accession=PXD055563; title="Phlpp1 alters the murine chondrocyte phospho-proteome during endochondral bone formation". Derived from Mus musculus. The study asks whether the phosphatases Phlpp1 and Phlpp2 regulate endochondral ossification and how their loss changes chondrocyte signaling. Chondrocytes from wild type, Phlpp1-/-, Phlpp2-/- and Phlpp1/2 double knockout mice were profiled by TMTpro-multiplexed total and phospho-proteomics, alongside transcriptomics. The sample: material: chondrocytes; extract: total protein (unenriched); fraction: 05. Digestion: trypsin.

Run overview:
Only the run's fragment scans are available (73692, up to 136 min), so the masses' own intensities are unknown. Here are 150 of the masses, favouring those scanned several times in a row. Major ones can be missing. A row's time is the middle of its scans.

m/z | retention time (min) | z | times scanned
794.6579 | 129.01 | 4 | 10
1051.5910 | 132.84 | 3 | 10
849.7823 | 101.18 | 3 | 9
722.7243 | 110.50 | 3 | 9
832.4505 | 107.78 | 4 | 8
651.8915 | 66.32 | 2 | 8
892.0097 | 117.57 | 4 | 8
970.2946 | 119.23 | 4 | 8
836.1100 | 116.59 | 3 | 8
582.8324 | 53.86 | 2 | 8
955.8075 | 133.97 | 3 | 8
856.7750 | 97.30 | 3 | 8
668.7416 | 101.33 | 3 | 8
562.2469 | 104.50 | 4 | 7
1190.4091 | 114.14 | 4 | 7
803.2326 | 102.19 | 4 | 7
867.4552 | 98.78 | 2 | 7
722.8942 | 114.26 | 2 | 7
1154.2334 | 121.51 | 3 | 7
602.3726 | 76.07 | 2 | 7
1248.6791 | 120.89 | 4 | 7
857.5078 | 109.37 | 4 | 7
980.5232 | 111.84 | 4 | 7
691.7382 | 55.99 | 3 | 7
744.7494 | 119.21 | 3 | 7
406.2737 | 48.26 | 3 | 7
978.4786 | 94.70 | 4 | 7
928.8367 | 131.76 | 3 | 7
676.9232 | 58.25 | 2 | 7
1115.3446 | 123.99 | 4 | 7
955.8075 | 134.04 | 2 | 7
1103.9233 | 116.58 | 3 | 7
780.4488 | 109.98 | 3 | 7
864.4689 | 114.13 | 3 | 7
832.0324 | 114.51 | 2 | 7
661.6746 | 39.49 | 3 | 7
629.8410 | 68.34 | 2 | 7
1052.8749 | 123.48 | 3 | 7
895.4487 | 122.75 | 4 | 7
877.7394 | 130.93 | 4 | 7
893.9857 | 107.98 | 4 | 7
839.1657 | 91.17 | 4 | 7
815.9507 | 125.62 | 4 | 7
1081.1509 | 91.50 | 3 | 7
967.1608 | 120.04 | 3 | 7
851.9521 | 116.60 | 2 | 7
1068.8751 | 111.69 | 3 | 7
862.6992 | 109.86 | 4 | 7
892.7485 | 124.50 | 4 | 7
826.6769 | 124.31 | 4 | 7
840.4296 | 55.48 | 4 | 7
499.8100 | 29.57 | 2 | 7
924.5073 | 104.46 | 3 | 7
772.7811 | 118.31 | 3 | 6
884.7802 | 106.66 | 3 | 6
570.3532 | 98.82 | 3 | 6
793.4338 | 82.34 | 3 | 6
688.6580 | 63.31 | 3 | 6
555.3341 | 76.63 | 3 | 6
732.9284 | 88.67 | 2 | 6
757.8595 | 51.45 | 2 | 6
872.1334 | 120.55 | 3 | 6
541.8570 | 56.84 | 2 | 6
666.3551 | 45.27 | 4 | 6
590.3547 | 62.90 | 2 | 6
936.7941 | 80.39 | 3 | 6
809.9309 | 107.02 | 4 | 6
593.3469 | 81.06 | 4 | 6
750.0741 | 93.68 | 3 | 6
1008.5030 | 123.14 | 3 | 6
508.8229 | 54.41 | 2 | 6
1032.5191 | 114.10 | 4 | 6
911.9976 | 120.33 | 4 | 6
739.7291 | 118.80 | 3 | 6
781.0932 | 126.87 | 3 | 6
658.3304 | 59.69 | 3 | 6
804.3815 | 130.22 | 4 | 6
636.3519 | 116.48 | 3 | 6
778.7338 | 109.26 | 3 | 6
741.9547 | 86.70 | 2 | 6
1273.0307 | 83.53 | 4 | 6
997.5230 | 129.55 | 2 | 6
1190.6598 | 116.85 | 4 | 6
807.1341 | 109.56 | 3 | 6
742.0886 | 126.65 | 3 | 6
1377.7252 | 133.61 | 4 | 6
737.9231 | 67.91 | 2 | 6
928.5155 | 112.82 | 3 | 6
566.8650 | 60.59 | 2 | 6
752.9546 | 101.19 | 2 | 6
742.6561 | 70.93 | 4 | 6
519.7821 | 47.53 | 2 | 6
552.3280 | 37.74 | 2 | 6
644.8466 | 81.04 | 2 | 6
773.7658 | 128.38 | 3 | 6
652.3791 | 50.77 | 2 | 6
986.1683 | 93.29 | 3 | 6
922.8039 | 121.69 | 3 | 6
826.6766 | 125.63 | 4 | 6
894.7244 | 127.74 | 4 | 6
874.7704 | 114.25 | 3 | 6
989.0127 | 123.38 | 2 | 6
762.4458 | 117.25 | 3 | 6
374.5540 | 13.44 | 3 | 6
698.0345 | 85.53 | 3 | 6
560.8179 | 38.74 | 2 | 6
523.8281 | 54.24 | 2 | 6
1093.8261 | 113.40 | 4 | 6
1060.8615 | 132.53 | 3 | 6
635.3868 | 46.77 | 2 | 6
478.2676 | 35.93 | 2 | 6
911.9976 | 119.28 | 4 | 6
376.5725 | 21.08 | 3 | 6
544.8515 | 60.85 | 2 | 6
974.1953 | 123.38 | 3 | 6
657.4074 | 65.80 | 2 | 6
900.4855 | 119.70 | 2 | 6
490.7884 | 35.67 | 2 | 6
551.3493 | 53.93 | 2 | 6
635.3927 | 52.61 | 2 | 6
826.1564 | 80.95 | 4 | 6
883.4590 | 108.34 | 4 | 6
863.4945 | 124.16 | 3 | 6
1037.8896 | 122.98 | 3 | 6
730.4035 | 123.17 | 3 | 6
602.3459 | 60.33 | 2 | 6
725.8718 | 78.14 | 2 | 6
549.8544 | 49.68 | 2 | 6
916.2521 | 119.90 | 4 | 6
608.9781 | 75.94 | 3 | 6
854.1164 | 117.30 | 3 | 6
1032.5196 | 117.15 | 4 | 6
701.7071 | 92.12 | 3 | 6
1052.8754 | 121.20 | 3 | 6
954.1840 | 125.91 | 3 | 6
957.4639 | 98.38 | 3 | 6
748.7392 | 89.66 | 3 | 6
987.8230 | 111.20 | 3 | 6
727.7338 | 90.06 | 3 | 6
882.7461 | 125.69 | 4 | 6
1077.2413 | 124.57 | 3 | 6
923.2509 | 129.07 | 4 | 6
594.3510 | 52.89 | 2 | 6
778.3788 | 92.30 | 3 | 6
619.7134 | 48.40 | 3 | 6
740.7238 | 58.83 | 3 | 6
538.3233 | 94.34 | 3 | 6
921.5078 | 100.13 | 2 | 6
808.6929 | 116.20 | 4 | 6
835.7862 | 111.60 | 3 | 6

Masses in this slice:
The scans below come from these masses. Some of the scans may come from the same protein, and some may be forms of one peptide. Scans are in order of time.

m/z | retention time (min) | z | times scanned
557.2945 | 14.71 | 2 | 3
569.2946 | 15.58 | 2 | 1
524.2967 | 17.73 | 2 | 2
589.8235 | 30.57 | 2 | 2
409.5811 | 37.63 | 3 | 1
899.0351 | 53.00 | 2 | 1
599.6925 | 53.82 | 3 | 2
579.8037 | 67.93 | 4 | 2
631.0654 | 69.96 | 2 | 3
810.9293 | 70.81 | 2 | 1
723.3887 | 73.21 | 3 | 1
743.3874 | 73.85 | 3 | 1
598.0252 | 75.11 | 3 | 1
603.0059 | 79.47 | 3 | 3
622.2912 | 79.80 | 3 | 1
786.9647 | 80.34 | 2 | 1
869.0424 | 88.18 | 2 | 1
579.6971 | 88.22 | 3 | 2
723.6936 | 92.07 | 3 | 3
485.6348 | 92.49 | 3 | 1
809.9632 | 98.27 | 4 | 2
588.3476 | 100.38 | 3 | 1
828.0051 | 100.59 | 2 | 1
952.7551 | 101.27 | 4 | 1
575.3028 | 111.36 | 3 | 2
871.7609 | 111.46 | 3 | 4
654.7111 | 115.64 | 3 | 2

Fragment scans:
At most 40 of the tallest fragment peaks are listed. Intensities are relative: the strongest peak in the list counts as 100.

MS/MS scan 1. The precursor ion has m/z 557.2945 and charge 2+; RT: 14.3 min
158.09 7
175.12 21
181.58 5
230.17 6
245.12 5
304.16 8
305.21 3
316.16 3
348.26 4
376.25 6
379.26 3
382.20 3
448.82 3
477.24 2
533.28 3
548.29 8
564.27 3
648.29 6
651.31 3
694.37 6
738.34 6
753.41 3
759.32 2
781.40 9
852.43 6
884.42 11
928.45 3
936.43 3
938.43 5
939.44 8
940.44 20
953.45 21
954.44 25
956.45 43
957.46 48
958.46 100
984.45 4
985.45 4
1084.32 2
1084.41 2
Ion assignments:
m/z 175.12: y1 +R
m/z 477.24: y5
m/z 564.27: y6 +S
m/z 651.31: y7 +S
m/z 738.34: y8 +S
m/z 376.25: b1 +(tmtpro)-A
m/z 694.37: b5
m/z 781.40: b6 +S
m/z 852.43: b7 +A
m/z 158.09: y1-NH3
m/z 245.12: y2-NH3
m/z 316.16: y3-NH3
m/z 348.26: a1
m/z 753.41: a6
m/z 548.29: precursor-H2O^2
m/z 305.21: cleaved tag
Proposed peptide: (tmtpro)-ASSSGSASR
P(correct): 99%

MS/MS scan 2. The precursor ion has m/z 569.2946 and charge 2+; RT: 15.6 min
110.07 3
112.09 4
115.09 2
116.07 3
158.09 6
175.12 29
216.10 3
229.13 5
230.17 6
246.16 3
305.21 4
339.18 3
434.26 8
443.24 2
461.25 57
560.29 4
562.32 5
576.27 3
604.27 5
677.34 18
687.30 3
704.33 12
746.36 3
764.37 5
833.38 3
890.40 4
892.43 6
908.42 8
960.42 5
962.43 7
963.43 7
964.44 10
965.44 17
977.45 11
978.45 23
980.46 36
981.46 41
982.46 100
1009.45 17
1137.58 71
Ion assignments:
m/z 175.12: y1 +R
m/z 246.16: y2 +A
m/z 461.25: y4 +SQ
m/z 576.27: y5 +D
m/z 704.33: y6 +Q
m/z 434.26: b1 +(tmtpro)-E
m/z 562.32: b2 +Q
m/z 677.34: b3 +D
m/z 764.37: b4 +S
m/z 892.43: b5 +Q
m/z 158.09: y1-NH3
m/z 229.13: y2-NH3
m/z 443.24: y4-H2O
m/z 687.30: y6-NH3
m/z 746.36: b4-H2O
m/z 560.29: precursor-H2O^2
m/z 1137.58: precursor
m/z 112.09: immonium R-NH3
m/z 305.21: cleaved tag
Proposed peptide: (tmtpro)-EQDSQAR
P(correct): 99%

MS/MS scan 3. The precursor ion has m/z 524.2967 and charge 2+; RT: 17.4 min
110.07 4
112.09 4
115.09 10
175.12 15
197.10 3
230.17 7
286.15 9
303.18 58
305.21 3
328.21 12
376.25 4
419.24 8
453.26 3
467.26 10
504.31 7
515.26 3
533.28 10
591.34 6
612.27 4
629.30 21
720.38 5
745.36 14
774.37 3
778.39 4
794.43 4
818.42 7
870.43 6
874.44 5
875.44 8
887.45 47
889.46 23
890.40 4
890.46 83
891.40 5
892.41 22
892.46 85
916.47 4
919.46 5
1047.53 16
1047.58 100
Ion assignments:
m/z 175.12: y1 +R
m/z 303.18: y2 +Q
m/z 591.34: b3 +(tmtpro)-SAQ
m/z 286.15: y2-NH3
m/z 1047.58: precursor
m/z 112.09: immonium R-NH3
m/z 305.21: cleaved tag
Proposed peptide: (tmtpro)-SAQGPQR
P(correct): 55%

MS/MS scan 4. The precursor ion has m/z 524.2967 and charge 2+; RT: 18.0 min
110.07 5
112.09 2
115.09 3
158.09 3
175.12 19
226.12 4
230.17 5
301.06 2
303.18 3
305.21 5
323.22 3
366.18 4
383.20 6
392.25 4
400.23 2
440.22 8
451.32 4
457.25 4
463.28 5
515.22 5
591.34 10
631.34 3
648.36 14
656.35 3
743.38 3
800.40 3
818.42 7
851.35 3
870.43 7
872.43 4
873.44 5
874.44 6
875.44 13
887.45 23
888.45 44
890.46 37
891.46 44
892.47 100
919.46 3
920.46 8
Ion assignments:
m/z 175.12: y1 +R
m/z 303.18: y2 +Q
m/z 400.23: y3 +P
m/z 457.25: y4 +G
m/z 656.35: y6 +AQ
m/z 392.25: b1 +(tmtpro)-S
m/z 463.28: b2 +A
m/z 591.34: b3 +Q
m/z 648.36: b4 +G
m/z 158.09: y1-NH3
m/z 383.20: y3-NH3
m/z 440.22: y4-NH3
m/z 631.34: b4-NH3
m/z 112.09: immonium R-NH3
m/z 305.21: cleaved tag
Proposed peptide: (tmtpro)-SAQGPQR
P(correct): 99%

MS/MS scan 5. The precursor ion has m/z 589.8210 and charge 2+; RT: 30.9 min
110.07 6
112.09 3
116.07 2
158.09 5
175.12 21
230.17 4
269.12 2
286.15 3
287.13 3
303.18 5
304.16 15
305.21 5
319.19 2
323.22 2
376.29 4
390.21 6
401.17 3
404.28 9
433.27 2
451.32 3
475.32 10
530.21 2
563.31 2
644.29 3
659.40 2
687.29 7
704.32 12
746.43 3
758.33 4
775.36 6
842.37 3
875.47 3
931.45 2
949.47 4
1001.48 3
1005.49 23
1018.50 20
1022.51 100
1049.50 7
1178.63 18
Ion assignments:
m/z 175.12: y1 +R
m/z 304.16: y2 +E
m/z 704.32: y6
m/z 775.36: y7 +A
m/z 404.28: b1 +(tmtpro)-V
m/z 475.32: b2 +A
m/z 659.40: b4 +PS
m/z 746.43: b5 +S
m/z 875.47: b6 +E
m/z 158.09: y1-NH3
m/z 286.15: y2-H2O
m/z 287.13: y2-NH3
m/z 687.29: y6-NH3
m/z 758.33: y7-NH3
m/z 376.29: a1
m/z 1178.63: precursor
m/z 401.17: internal PSSE
m/z 530.21: internal PSSEE
m/z 112.09: immonium R-NH3
m/z 305.21: cleaved tag
Proposed peptide: (tmtpro)-VAPSSEER
P(correct): 99%

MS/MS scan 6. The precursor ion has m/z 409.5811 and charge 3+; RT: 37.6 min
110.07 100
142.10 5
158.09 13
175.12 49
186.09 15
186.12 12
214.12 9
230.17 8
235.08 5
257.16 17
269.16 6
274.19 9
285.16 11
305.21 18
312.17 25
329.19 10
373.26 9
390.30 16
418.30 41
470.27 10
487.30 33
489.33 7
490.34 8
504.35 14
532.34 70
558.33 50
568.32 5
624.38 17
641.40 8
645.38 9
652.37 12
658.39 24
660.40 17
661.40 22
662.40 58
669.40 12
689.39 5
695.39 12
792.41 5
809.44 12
Ion assignments:
m/z 175.12: y1 +R
m/z 274.19: y2 +V
m/z 373.26: y3 +V
m/z 487.30: y4 +N
m/z 558.33: y5 +A
m/z 695.39: y6 +H
m/z 809.44: y7 +N
m/z 418.30: b1 +(tmtpro)-L
m/z 532.34: b2 +N
m/z 669.40: b3 +H
m/z 158.09: y1-NH3
m/z 257.16: y2-NH3
m/z 470.27: y4-NH3
m/z 792.41: y7-NH3
m/z 652.37: b3-NH3
m/z 390.30: a1
m/z 504.35: a2
m/z 641.40: a3
m/z 186.09: internal AN
m/z 186.12: internal NV-CO
m/z 214.12: internal NV
m/z 285.16: internal ANV
m/z 110.07: immonium H
m/z 305.21: cleaved tag
Proposed peptide: (tmtpro)-LNHANVVR
P(correct): 99%

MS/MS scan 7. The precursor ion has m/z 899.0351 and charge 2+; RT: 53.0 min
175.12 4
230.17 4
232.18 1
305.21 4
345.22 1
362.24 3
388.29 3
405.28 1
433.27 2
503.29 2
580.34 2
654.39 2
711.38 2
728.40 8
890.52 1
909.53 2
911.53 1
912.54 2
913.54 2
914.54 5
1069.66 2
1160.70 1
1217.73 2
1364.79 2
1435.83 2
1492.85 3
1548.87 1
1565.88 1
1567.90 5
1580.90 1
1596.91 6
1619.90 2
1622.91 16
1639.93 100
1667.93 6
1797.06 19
Ion assignments:
m/z 175.12: y1 +R
m/z 345.22: y3 +VA
m/z 503.29: y5 +GT
m/z 728.40: y7 +PQ
m/z 1160.70: y8 +K(tmtpro)
m/z 1217.73: y9 +G
m/z 1364.79: y10 +F
m/z 1435.83: y11 +A
m/z 362.24: b1 +(tmtpro)-G
m/z 433.27: b2 +A
m/z 580.34: b3 +F
m/z 1069.66: b5 +GK(tmtpro)
m/z 711.38: y7-NH3
m/z 405.28: a2
m/z 890.52: precursor-NH3^2
m/z 1797.06: precursor
m/z 305.21: cleaved tag
Proposed peptide: (tmtpro)-GAFGK(tmtpro)PQGTVAR
P(correct): 99%

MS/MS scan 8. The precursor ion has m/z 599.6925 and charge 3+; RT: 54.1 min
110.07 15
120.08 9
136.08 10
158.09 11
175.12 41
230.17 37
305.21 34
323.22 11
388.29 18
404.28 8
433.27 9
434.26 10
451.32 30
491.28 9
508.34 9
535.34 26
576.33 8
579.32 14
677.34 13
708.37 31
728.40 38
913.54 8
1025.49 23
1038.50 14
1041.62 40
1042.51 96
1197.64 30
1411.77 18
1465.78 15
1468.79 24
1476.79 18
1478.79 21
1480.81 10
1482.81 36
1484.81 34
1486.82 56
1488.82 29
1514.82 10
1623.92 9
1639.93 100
Same neutral mass as scan 7, in a different charge state. The peaks in common include that scan's b2, y1 and y7.
Ion assignments:
m/z 175.12: y1 +R
m/z 728.40: y7
m/z 433.27: b2 +(tmtpro)-GA
m/z 535.34: b5^2 +FGK(tmtpro)
m/z 158.09: y1-NH3
m/z 120.08: immonium F
m/z 305.21: cleaved tag
Proposed peptide: (tmtpro)-GAFGK(tmtpro)PQGTVAR
P(correct): 90%

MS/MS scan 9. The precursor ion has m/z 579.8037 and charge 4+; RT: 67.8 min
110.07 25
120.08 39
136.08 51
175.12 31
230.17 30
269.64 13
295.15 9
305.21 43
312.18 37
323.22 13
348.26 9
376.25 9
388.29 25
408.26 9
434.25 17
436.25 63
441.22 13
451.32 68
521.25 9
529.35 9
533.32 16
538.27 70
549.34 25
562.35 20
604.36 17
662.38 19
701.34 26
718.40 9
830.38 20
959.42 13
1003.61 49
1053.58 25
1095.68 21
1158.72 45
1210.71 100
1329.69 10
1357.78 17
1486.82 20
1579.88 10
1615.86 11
Ion assignments:
m/z 175.12: y1 +R
m/z 312.18: y2 +H
m/z 441.22: y3 +E
m/z 538.27: y4 +P
m/z 269.64: y4^2
m/z 701.34: y5 +Y
m/z 830.38: y6 +E
m/z 959.42: y7 +E
m/z 436.25: b1 +(tmtpro)-M
m/z 549.34: b2 +I
m/z 1095.68: b4 +NK(tmtpro)
m/z 1210.71: b5 +D
m/z 1357.78: b6 +F
m/z 1486.82: b7 +E
m/z 1615.86: b8 +E
m/z 295.15: y2-NH3
m/z 521.25: y4-NH3
m/z 408.26: a1
m/z 662.38: internal NK(tmtpro)D
m/z 110.07: immonium H
m/z 120.08: immonium F
m/z 136.08: immonium Y
m/z 305.21: cleaved tag
Proposed peptide: (tmtpro)-MINK(tmtpro)DFEEYPEHR
P(correct): 99%

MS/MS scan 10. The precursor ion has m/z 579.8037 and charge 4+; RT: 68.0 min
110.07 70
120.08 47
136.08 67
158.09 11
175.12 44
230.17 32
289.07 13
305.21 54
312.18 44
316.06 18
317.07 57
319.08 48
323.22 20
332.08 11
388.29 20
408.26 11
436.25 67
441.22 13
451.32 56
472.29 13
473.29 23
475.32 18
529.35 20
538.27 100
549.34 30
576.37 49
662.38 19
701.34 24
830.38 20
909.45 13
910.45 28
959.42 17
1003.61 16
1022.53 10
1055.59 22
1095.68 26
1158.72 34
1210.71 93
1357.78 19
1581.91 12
Same precursor as scan 9 and at about the same time. Shared peaks include that scan's b6, y1, y2, y3, y4, y5, y6 and y7.
Ion assignments:
m/z 175.12: y1 +R
m/z 312.18: y2 +H
m/z 441.22: y3 +E
m/z 538.27: y4 +P
m/z 701.34: y5 +Y
m/z 830.38: y6 +E
m/z 959.42: y7 +E
m/z 436.25: b1 +(tmtpro)-M
m/z 549.34: b2 +I
m/z 1095.68: b4 +NK(tmtpro)
m/z 1210.71: b5 +D
m/z 1357.78: b6 +F
m/z 158.09: y1-NH3
m/z 408.26: a1
m/z 662.38: internal NK(tmtpro)D
m/z 110.07: immonium H
m/z 120.08: immonium F
m/z 136.08: immonium Y
m/z 305.21: cleaved tag
Proposed peptide: (tmtpro)-MINK(tmtpro)DFEEYPEHR
P(correct): 99%

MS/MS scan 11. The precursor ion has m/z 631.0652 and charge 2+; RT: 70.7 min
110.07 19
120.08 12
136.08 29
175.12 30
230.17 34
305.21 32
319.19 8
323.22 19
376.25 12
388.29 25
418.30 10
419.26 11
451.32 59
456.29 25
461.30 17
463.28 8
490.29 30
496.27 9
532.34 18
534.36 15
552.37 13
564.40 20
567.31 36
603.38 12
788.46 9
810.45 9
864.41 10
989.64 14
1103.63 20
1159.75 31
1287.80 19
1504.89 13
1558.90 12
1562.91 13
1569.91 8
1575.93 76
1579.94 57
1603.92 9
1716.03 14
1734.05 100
Ion assignments: nothing assigned
Proposed peptide: not identified

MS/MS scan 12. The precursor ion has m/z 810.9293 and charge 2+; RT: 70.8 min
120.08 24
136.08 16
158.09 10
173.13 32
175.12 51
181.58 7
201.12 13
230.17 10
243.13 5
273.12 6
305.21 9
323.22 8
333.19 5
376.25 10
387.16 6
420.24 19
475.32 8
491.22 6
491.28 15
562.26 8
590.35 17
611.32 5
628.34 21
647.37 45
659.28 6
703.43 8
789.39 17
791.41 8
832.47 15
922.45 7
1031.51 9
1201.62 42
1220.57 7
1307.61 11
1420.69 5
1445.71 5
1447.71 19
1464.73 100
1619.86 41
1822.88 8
Ion assignments:
m/z 175.12: y1 +R
m/z 491.22: y4 +SND
m/z 562.26: y5 +A
m/z 789.39: y7 +LN
m/z 1031.51: y9 +LE
m/z 1201.62: y11 +AV
m/z 420.24: b1 +(tmtpro)-D
m/z 491.28: b2 +A
m/z 590.35: b3 +V
m/z 703.43: b4 +L
m/z 832.47: b5 +E
m/z 158.09: y1-NH3
m/z 273.12: y2-NH3
m/z 387.16: y3-NH3
m/z 659.28: y6-NH3
m/z 305.21: cleaved tag
Proposed peptide: (tmtpro)-DAVLELNASNDR
P(correct): 99%

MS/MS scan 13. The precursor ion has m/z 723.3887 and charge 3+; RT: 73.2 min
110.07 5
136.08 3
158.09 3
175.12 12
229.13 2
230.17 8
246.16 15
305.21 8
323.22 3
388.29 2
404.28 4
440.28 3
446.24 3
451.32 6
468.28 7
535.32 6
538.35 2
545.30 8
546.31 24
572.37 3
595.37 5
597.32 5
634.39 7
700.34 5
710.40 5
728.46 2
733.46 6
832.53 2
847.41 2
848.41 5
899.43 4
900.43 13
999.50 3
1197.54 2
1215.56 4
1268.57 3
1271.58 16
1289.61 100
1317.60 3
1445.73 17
Ion assignments:
m/z 451.32: y1 +K(tmtpro)
m/z 538.35: y2 +S
m/z 595.37: y3 +G
m/z 710.40: y4 +D
m/z 404.28: b1 +(tmtpro)-V
m/z 535.32: b2 +M
m/z 634.39: b3 +V
m/z 733.46: b4 +V
m/z 832.53: b5 +V
m/z 110.07: immonium H
m/z 305.21: cleaved tag
Proposed peptide: (tmtpro)-VMVVVTDGESHDGSK(tmtpro)
P(correct): 90%

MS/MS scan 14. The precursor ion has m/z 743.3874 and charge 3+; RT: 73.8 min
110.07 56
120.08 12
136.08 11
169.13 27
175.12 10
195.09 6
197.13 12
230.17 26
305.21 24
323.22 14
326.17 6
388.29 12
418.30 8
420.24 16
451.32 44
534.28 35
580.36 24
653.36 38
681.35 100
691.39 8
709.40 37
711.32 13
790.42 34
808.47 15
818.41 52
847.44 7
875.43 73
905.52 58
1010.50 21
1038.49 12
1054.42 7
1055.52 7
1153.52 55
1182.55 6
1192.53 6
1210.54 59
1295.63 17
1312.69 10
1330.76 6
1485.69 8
Ion assignments:
m/z 451.32: y1 +K(tmtpro)
m/z 580.36: y2 +E
m/z 709.40: y3 +E
m/z 808.47: y4 +V
m/z 905.52: y5 +P
m/z 420.24: b1 +(tmtpro)-D
m/z 534.28: b2 +N
m/z 681.35: b3 +F
m/z 818.41: b4 +H
m/z 875.43: b5 +G
m/z 1038.49: b6 +Y
m/z 1153.52: b7 +D
m/z 1210.54: b8 +G
m/z 691.39: y3-H2O
m/z 1192.53: b8-H2O
m/z 653.36: a3
m/z 790.42: a4
m/z 847.44: a5
m/z 1010.50: a6
m/z 1182.55: a8
m/z 169.13: internal PV-CO
m/z 195.09: internal HG
m/z 197.13: internal PV
m/z 326.17: internal PVE
m/z 110.07: immonium H
m/z 120.08: immonium F
m/z 136.08: immonium Y
m/z 305.21: cleaved tag
Proposed peptide: (tmtpro)-DNFHGYDGIPVEEK(tmtpro)
P(correct): 99%

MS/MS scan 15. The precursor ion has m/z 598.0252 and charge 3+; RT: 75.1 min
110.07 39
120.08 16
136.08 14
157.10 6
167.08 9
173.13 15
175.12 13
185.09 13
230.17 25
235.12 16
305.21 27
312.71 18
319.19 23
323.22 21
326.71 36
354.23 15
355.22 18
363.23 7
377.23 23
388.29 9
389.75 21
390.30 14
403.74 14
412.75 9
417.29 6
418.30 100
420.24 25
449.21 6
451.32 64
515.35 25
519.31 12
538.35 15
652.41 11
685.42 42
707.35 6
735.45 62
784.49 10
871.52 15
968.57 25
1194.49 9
Ion assignments:
m/z 451.32: y1 +K(tmtpro)
m/z 685.42: y3 +SF
m/z 784.49: y4 +V
m/z 871.52: y5 +S
m/z 968.57: y6 +P
m/z 418.30: b1 +(tmtpro)-L
m/z 515.35: b2 +P
m/z 652.41: b3 +H
m/z 326.71: b3^2
m/z 377.23: b4^2 +T
m/z 412.75: b5^2 +A
m/z 735.45: b4-H2O
m/z 403.74: b5-H2O^2
m/z 390.30: a1
m/z 157.10: internal PS-CO
m/z 167.08: internal PS-H2O
m/z 185.09: internal PS
m/z 235.12: internal PH
m/z 110.07: immonium H
m/z 120.08: immonium F
m/z 305.21: cleaved tag
Proposed peptide: (tmtpro)-LPHTAPSVSFK(tmtpro)
P(correct): 98%

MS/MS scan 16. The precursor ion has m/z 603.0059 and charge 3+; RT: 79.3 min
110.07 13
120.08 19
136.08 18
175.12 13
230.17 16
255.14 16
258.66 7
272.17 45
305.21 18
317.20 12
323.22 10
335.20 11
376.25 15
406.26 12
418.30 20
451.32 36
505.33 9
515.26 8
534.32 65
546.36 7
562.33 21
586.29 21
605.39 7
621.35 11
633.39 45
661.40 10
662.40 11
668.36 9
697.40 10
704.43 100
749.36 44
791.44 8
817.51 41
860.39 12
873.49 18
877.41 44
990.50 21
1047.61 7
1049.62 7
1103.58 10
Ion assignments:
m/z 175.12: y1 +R
m/z 272.17: y2 +P
m/z 515.26: y4 +NE
m/z 586.29: y5 +A
m/z 749.36: y6 +Y
m/z 877.41: y7 +Q
m/z 990.50: y8 +I
m/z 1103.58: y9 +L
m/z 406.26: b1 +(tmtpro)-T
m/z 534.32: b2 +Q
m/z 633.39: b3 +V
m/z 704.43: b4 +A
m/z 817.51: b5 +L
m/z 255.14: y2-NH3
m/z 860.39: y7-NH3
m/z 605.39: a3
m/z 136.08: immonium Y
m/z 305.21: cleaved tag
Proposed peptide: (tmtpro)-TQVALIQYANEPR
P(correct): 99%

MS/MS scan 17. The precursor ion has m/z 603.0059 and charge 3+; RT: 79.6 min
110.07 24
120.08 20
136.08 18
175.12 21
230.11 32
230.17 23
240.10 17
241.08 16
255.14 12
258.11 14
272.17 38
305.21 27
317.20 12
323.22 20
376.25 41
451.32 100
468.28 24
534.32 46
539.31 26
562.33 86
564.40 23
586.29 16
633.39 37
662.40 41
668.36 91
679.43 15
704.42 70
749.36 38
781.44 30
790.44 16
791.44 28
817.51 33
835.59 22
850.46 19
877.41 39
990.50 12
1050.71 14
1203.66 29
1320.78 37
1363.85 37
Same precursor as scan 16 and at about the same time. The peaks in common include scan 16's b4, b5, y1, y2, y5, y6, y7 and y8.
Ion assignments:
m/z 175.12: y1 +R
m/z 272.17: y2 +P
m/z 586.29: y5 +ANE
m/z 749.36: y6 +Y
m/z 877.41: y7 +Q
m/z 990.50: y8 +I
m/z 534.32: b2 +(tmtpro)-TQ
m/z 633.39: b3 +V
m/z 704.42: b4 +A
m/z 817.51: b5 +L
m/z 255.14: y2-NH3
m/z 136.08: immonium Y
m/z 305.21: cleaved tag
Proposed peptide: (tmtpro)-TQVALIQYANEPR
P(correct): 99%

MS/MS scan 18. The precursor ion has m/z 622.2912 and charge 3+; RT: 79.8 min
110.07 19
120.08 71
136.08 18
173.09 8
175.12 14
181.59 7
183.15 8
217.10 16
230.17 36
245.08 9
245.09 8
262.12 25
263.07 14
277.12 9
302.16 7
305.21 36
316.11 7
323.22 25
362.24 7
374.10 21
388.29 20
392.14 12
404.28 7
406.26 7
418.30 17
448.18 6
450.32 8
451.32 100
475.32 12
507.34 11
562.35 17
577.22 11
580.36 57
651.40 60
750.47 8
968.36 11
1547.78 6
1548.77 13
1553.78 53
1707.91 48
Ion assignments:
m/z 451.32: y1 +K(tmtpro)
m/z 580.36: y2 +E
m/z 651.40: y3 +A
m/z 750.47: y4 +V
m/z 262.12: b2 +FN
m/z 448.18: b4 +AD
m/z 577.22: b5 +E
m/z 968.36: b8 +FED
m/z 562.35: y2-H2O
m/z 245.09: b2-NH3
m/z 245.08: internal DE
m/z 263.07: internal DM(ox)
m/z 277.12: internal EF
m/z 316.11: internal ADE
m/z 392.14: internal DEF
m/z 120.08: immonium F
m/z 305.21: cleaved tag
Proposed peptide: FNADEFEDM(ox)VAEK(tmtpro)
P(correct): 99%

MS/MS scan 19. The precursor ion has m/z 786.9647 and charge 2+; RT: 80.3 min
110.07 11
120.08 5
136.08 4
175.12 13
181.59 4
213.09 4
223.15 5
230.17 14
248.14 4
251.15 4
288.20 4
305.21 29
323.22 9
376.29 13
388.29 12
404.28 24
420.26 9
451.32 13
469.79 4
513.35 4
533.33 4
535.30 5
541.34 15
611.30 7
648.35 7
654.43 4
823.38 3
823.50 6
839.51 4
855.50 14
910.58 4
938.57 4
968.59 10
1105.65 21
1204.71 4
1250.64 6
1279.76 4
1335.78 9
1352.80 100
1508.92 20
Ion assignments:
m/z 175.12: y1 +R
m/z 288.20: y2 +I
m/z 404.28: b1 +(tmtpro)-V
m/z 541.34: b2 +H
m/z 654.43: b3 +I
m/z 839.51: b5 +GQ
m/z 420.26: b5^2
m/z 938.57: b6 +V
m/z 469.79: b6^2
m/z 855.50: y8-CH4SO
m/z 968.59: y9-CH4SO
m/z 1105.65: y10-CH4SO
m/z 376.29: a1
m/z 513.35: a2
m/z 910.58: a6
m/z 110.07: immonium H
m/z 305.21: cleaved tag
Proposed peptide: (tmtpro)-VHIGQVIM(ox)SIR
P(correct): 99%

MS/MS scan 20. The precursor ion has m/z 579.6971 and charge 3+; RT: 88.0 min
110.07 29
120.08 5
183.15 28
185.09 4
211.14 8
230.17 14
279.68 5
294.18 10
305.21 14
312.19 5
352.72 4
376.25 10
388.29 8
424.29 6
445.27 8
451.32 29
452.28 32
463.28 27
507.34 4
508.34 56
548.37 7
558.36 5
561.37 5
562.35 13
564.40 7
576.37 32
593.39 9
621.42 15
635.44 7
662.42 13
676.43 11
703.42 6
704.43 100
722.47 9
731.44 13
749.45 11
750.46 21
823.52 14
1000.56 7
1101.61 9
Ion assignments:
m/z 451.32: y1 +K(tmtpro)
m/z 508.34: y2 +G
m/z 621.42: y3 +L
m/z 722.47: y4 +T
m/z 823.52: y5 +T
m/z 376.25: b1 +(tmtpro)-A
m/z 463.28: b2 +S
m/z 576.37: b3 +L
m/z 704.43: b4 +Q
m/z 445.27: b2-H2O
m/z 558.36: b3-H2O
m/z 548.37: a3
m/z 676.43: a4
m/z 183.15: internal PI-CO
m/z 211.14: internal PI
m/z 294.18: internal PIT-H2O
m/z 312.19: internal PIT
m/z 305.21: cleaved tag
Proposed peptide: (tmtpro)-ASLQPITTLGK(tmtpro)
P(correct): 99%

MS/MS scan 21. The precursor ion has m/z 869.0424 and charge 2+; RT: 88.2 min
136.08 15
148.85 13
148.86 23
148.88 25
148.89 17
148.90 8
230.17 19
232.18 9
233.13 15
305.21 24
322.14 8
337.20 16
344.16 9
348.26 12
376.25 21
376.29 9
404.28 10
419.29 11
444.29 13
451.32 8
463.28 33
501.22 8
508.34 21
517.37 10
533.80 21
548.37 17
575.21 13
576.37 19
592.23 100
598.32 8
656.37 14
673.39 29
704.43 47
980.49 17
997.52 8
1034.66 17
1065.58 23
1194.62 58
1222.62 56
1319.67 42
Same neutral mass as scan 20, at another charge and at about the same time. Shared peaks include scan 20's b1, b2, b3, b4, y1 and y2.
Ion assignments:
m/z 451.32: y1 +K(tmtpro)
m/z 508.34: y2 +G
m/z 376.25: b1 +(tmtpro)-A
m/z 463.28: b2 +S
m/z 576.37: b3 +L
m/z 704.43: b4 +Q
m/z 348.26: a1
m/z 548.37: a3
m/z 305.21: cleaved tag
Proposed peptide: (tmtpro)-ASLQPITTLGK(tmtpro)
P(correct): 99%

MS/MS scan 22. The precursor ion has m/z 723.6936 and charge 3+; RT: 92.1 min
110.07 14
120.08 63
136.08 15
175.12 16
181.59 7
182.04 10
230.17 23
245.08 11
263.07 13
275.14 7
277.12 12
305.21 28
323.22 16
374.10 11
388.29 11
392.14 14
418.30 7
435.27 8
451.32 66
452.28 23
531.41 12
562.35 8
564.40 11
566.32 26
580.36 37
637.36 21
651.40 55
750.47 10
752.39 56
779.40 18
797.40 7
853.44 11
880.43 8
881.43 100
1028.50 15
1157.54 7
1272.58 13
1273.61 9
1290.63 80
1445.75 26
Compared with scan 18, the neutral mass is about 304.21 Da heavier. The peaks in common include scan 18's y1, y2, y3 and y4. Moved by the same mass: that scan's b2 to 566.32, b4 to 752.39, b5 to 881.43, b8 to 1272.58.
Ion assignments:
m/z 451.32: y1 +K(tmtpro)
m/z 580.36: y2 +E
m/z 651.40: y3 +A
m/z 750.47: y4 +V
m/z 452.28: b1 +(tmtpro)-F
m/z 566.32: b2 +N
m/z 637.36: b3 +A
m/z 752.39: b4 +D
m/z 881.43: b5 +E
m/z 1028.50: b6 +F
m/z 1157.54: b7 +E
m/z 1272.58: b8 +D
m/z 562.35: y2-H2O
m/z 853.44: a5
m/z 245.08: internal DE
m/z 263.07: internal DM(ox)
m/z 277.12: internal EF
m/z 392.14: internal DEF
m/z 120.08: immonium F
m/z 305.21: cleaved tag
Proposed peptide: (tmtpro)-FNADEFEDM(ox)VAEK(tmtpro)
P(correct): 99%

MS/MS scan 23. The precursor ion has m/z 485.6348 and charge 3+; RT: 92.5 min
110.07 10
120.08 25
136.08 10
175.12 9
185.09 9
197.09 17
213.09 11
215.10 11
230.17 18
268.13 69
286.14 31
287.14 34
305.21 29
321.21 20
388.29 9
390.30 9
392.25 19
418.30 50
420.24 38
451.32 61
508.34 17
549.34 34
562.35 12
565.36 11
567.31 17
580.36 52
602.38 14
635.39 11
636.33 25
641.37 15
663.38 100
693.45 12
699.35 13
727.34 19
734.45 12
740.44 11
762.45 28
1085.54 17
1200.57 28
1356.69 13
Ion assignments:
m/z 451.32: y1 +K(tmtpro)
m/z 580.36: y2 +E
m/z 693.45: y3 +I
m/z 418.30: b1 +(tmtpro)-L
m/z 549.34: b2 +M
m/z 663.38: b3 +N
m/z 762.45: b4 +V
m/z 562.35: y2-H2O
m/z 390.30: a1
m/z 635.39: a3
m/z 734.45: a4
m/z 305.21: cleaved tag
Proposed peptide: (tmtpro)-LMNVIEK(tmtpro)
P(correct): 99%

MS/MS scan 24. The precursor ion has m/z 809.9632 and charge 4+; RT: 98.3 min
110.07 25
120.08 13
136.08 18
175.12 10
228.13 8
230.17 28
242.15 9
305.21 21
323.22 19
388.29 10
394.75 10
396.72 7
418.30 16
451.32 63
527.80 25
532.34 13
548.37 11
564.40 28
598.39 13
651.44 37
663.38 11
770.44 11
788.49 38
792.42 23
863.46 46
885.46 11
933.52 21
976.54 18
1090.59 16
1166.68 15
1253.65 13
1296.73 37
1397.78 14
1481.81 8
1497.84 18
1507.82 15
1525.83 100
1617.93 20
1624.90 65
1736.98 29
Ion assignments:
m/z 451.32: y1 +K(tmtpro)
m/z 564.40: y2 +L
m/z 651.44: y3 +S
m/z 788.49: y4 +H
m/z 394.75: y4^2
m/z 527.80: b4^2
m/z 1296.73: b6 +LE
m/z 1397.78: b7 +T
m/z 1525.83: b8 +Q
m/z 1624.90: b9 +V
m/z 933.52: b11^2 +IQ
m/z 1507.82: b8-H2O
m/z 1497.84: a8
m/z 228.13: internal QV
m/z 242.15: internal IQ
m/z 110.07: immonium H
m/z 305.21: cleaved tag
Proposed peptide: (tmtpro)-SDK(tmtpro)DLETQVIQLNEQVHSLK(tmtpro)
P(correct): 99%

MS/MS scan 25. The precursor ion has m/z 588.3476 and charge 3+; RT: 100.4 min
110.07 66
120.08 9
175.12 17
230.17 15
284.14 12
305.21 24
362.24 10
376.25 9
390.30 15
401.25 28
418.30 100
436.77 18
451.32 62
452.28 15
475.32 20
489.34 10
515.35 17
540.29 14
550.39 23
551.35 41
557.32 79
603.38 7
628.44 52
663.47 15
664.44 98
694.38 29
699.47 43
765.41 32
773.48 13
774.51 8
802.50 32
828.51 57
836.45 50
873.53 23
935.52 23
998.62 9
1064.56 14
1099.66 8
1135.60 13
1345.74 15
Ion assignments:
m/z 175.12: y1 +R
m/z 557.32: y4 +PWV
m/z 694.38: y5 +H
m/z 765.41: y6 +A
m/z 836.45: y7 +A
m/z 935.52: y8 +V
m/z 1064.56: y9 +E
m/z 1135.60: y10 +A
m/z 1345.74: y12 +PL
m/z 418.30: b1 +(tmtpro)-L
m/z 515.35: b2 +P
m/z 628.44: b3 +L
m/z 699.47: b4 +A
m/z 828.51: b5 +E
m/z 998.62: b7 +VA
m/z 540.29: y4-NH3
m/z 390.30: a1
m/z 284.14: internal PW
m/z 110.07: immonium H
m/z 305.21: cleaved tag
Proposed peptide: (tmtpro)-LPLAEVAAHPWVR
P(correct): 99%

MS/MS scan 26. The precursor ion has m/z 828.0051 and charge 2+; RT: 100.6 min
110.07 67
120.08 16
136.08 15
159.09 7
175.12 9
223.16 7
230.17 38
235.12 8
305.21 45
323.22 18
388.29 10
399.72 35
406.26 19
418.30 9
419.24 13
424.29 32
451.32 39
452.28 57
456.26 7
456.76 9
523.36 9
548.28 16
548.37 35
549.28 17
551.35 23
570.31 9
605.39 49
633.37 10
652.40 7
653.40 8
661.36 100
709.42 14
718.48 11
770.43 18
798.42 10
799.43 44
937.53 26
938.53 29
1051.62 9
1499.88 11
Ion assignments:
m/z 451.32: y1 +K(tmtpro)
m/z 548.37: y2 +P
m/z 605.39: y3 +G
m/z 718.48: y4 +I
m/z 452.28: b1 +(tmtpro)-F
m/z 551.35: b2 +V
m/z 652.40: b3 +T
m/z 709.42: b4 +G
m/z 937.53: b6 +LD
m/z 424.29: a1
m/z 523.36: a2
m/z 120.08: immonium F
m/z 305.21: cleaved tag
m/z 938.53: b6 13C
Proposed peptide: (tmtpro)-FVTGLDIGPK(tmtpro)
P(correct): 99%

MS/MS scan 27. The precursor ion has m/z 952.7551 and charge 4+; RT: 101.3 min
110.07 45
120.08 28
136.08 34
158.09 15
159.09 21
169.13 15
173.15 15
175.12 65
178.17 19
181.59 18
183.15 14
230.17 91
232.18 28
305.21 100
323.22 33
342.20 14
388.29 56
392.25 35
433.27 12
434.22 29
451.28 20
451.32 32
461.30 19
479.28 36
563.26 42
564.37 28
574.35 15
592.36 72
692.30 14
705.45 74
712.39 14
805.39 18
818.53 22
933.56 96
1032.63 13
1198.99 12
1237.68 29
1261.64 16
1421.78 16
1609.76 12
Ion assignments:
m/z 175.12: y1 +R
m/z 434.22: y3 +C(cam)V
m/z 563.26: y4 +E
m/z 692.30: y5 +E
m/z 805.39: y6 +L
m/z 1237.68: y7 +K(tmtpro)
m/z 392.25: b1 +(tmtpro)-S
m/z 479.28: b2 +S
m/z 592.36: b3 +I
m/z 705.45: b4 +L
m/z 818.53: b5 +L
m/z 933.56: b6 +D
m/z 1032.63: b7 +V
m/z 158.09: y1-NH3
m/z 1421.78: y9-CH4SO
m/z 574.35: b3-H2O
m/z 451.28: a2
m/z 564.37: a3
m/z 342.20: internal LLD
m/z 159.09: immonium W
m/z 305.21: cleaved tag
Proposed peptide: (tmtpro)-SSILLDVK(tmtpro)PWDDETDM(ox)TK(tmtpro)LEEC(cam)VR
P(correct): 98%

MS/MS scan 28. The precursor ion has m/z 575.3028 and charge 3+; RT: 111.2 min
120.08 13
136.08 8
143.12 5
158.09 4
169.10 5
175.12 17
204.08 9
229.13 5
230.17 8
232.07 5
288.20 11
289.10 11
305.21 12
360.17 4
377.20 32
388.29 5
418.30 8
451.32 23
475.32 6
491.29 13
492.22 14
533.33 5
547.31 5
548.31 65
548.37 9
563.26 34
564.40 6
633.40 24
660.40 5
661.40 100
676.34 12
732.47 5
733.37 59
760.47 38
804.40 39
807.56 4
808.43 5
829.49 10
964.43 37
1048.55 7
Ion assignments: nothing assigned
Proposed peptide: none found

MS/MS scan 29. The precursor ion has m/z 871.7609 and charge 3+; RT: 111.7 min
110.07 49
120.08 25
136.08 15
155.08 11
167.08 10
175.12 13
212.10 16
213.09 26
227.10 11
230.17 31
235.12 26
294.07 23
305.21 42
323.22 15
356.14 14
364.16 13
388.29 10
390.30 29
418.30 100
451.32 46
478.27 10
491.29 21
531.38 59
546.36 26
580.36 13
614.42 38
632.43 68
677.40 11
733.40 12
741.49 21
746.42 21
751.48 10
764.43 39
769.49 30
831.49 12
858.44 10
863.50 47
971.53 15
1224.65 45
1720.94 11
Ion assignments:
m/z 294.07: y2 +C(cam)D
m/z 418.30: b1 +(tmtpro)-L
m/z 546.36: b2 +Q
m/z 677.40: b3 +M
m/z 764.43: b4 +S
m/z 863.50: b5 +V
m/z 1720.94: b13
m/z 746.42: b4-H2O
m/z 390.30: a1
m/z 356.14: internal PEE
m/z 364.16: internal PHE
m/z 110.07: immonium H
m/z 305.21: cleaved tag
Proposed peptide: (tmtpro)-LQMSVPGILNPHEIPEEMC(cam)D
P(correct): 90%

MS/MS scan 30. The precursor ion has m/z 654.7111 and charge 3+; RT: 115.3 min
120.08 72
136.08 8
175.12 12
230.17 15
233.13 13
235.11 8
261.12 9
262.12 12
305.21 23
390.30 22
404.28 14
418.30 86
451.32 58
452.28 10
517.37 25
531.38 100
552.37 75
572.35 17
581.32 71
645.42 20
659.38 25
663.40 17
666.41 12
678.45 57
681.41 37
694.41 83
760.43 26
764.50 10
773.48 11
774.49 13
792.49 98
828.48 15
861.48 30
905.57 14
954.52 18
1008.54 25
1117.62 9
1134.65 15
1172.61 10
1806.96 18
Ion assignments:
m/z 451.32: y1 +K(tmtpro)
m/z 552.37: y2 +T
m/z 681.41: y3 +E
m/z 828.48: y4 +F
m/z 418.30: b1 +(tmtpro)-I
m/z 531.38: b2 +I
m/z 678.45: b3 +F
m/z 792.49: b4 +N
m/z 905.57: b5 +L
m/z 1134.65: b7 +ND
m/z 663.40: y3-H2O
m/z 774.49: b4-H2O
m/z 1117.62: b7-NH3
m/z 390.30: a1
m/z 764.50: a4
m/z 262.12: internal FN
m/z 120.08: immonium F
m/z 305.21: cleaved tag
Proposed peptide: (tmtpro)-IIFNLNDFETK(tmtpro)
P(correct): 99%
Further peaks fit a co-eluting peptide: (tmtpro)-FEIPYFTTSGIQVR, 3+, precursor 654.69. Ions: y1 175.12, y5 572.35, b2 581.32, y6 659.38, b3 694.41, y7 760.43, y8 861.48, b5 954.52, y9 1008.54

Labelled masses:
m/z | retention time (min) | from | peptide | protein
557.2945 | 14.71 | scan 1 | (tmtpro)-ASSSGSASR | Mapre2
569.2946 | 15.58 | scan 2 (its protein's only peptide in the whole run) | (tmtpro)-EQDSQAR | Pole (rests on one peptide)
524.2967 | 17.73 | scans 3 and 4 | (tmtpro)-SAQGPQR | Spty2d1
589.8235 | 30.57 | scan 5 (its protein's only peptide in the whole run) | (tmtpro)-VAPSSEER | Acot9 (or a close relative) (rests on one peptide)
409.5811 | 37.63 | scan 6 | (tmtpro)-LNHANVVR | Ptk7
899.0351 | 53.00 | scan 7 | (tmtpro)-GAFGK(tmtpro)PQGTVAR | Rpl10 (or a close relative)
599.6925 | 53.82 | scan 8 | (tmtpro)-GAFGK(tmtpro)PQGTVAR | Rpl10 (or a close relative)
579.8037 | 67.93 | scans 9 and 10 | (tmtpro)-MINK(tmtpro)DFEEYPEHR | Xpo1
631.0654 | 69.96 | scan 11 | unknown | -
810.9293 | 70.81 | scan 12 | (tmtpro)-DAVLELNASNDR | Rfc2
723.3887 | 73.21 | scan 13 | (tmtpro)-VMVVVTDGESHDGSK(tmtpro) | Itga2
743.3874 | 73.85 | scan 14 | (tmtpro)-DNFHGYDGIPVEEK(tmtpro) | Spty2d1
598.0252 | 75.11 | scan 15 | (tmtpro)-LPHTAPSVSFK(tmtpro) | Itga2
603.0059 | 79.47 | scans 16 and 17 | (tmtpro)-TQVALIQYANEPR | Itga2
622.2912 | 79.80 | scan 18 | FNADEFEDM(ox)VAEK(tmtpro) | Rpl10
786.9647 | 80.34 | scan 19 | (tmtpro)-VHIGQVIM(ox)SIR | Rpl10 (or a close relative)
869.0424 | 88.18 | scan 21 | (tmtpro)-ASLQPITTLGK(tmtpro) | Ptk7
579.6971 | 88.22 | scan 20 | (tmtpro)-ASLQPITTLGK(tmtpro) | Ptk7
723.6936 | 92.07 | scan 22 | (tmtpro)-FNADEFEDM(ox)VAEK(tmtpro) | Rpl10
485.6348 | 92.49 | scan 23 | (tmtpro)-LMNVIEK(tmtpro) | Rfc2
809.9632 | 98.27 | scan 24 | (tmtpro)-SDK(tmtpro)DLETQVIQLNEQVHSLK(tmtpro) | Mapre2
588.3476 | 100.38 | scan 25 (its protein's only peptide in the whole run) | (tmtpro)-LPLAEVAAHPWVR | Aurkb (rests on one peptide)
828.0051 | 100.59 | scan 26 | (tmtpro)-FVTGLDIGPK(tmtpro) | Itga2
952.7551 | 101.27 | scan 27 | (tmtpro)-SSILLDVK(tmtpro)PWDDETDM(ox)TK(tmtpro)LEEC(cam)VR | Eef1b
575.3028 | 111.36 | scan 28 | unknown | -
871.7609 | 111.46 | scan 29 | (tmtpro)-LQMSVPGILNPHEIPEEMC(cam)D | Xpo1
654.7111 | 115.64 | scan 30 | (tmtpro)-IIFNLNDFETK(tmtpro) | Itga2

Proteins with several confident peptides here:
- Scans 1 and 24: 2 peptides of Microtubule-associated protein RP/EB family member 2 (Mapre2, Q8R001). These scans cover residues 226-254 of its 326 residues.
- Scans 4 and 14: 2 peptides of Protein SPT2 homolog (Spty2d1, Q68FG3). These scans cover residues 91-104 and 567-573 of its 682 residues. Scan 3 may belong here too.
- Scans 6, 20 and 21: 2 peptides of Inactive tyrosine-protein kinase 7 (Ptk7, Q8BKG3). These scans cover residues 786-796 and 845-852 of its 1062 residues.
- Scans 7, 8, 18, 19 and 22: 3 peptides of Large ribosomal subunit protein uL16 (Rpl10, Q6ZWV3). These scans cover residues 117-139 and 176-188 of its 214 residues. 2 of the peptides could also come from a close relative.
- Scans 9, 10 and 29: 2 peptides of Exportin-1 (Xpo1, Q6P5F9). These scans cover residues 833-845 and 1052-1071 of its 1071 residues.
- Scans 12 and 23: 2 peptides of Replication factor C subunit 2 (Rfc2, Q9WUK4). These scans cover residues 95-106 and 197-203 of its 349 residues.
- Scans 13, 15, 16, 17, 26 and 30: 5 peptides of Integrin alpha-2 (Itga2, Q62469). These scans cover residues 195-204, 206-229, 274-288 and 1025-1035 of its 1178 residues.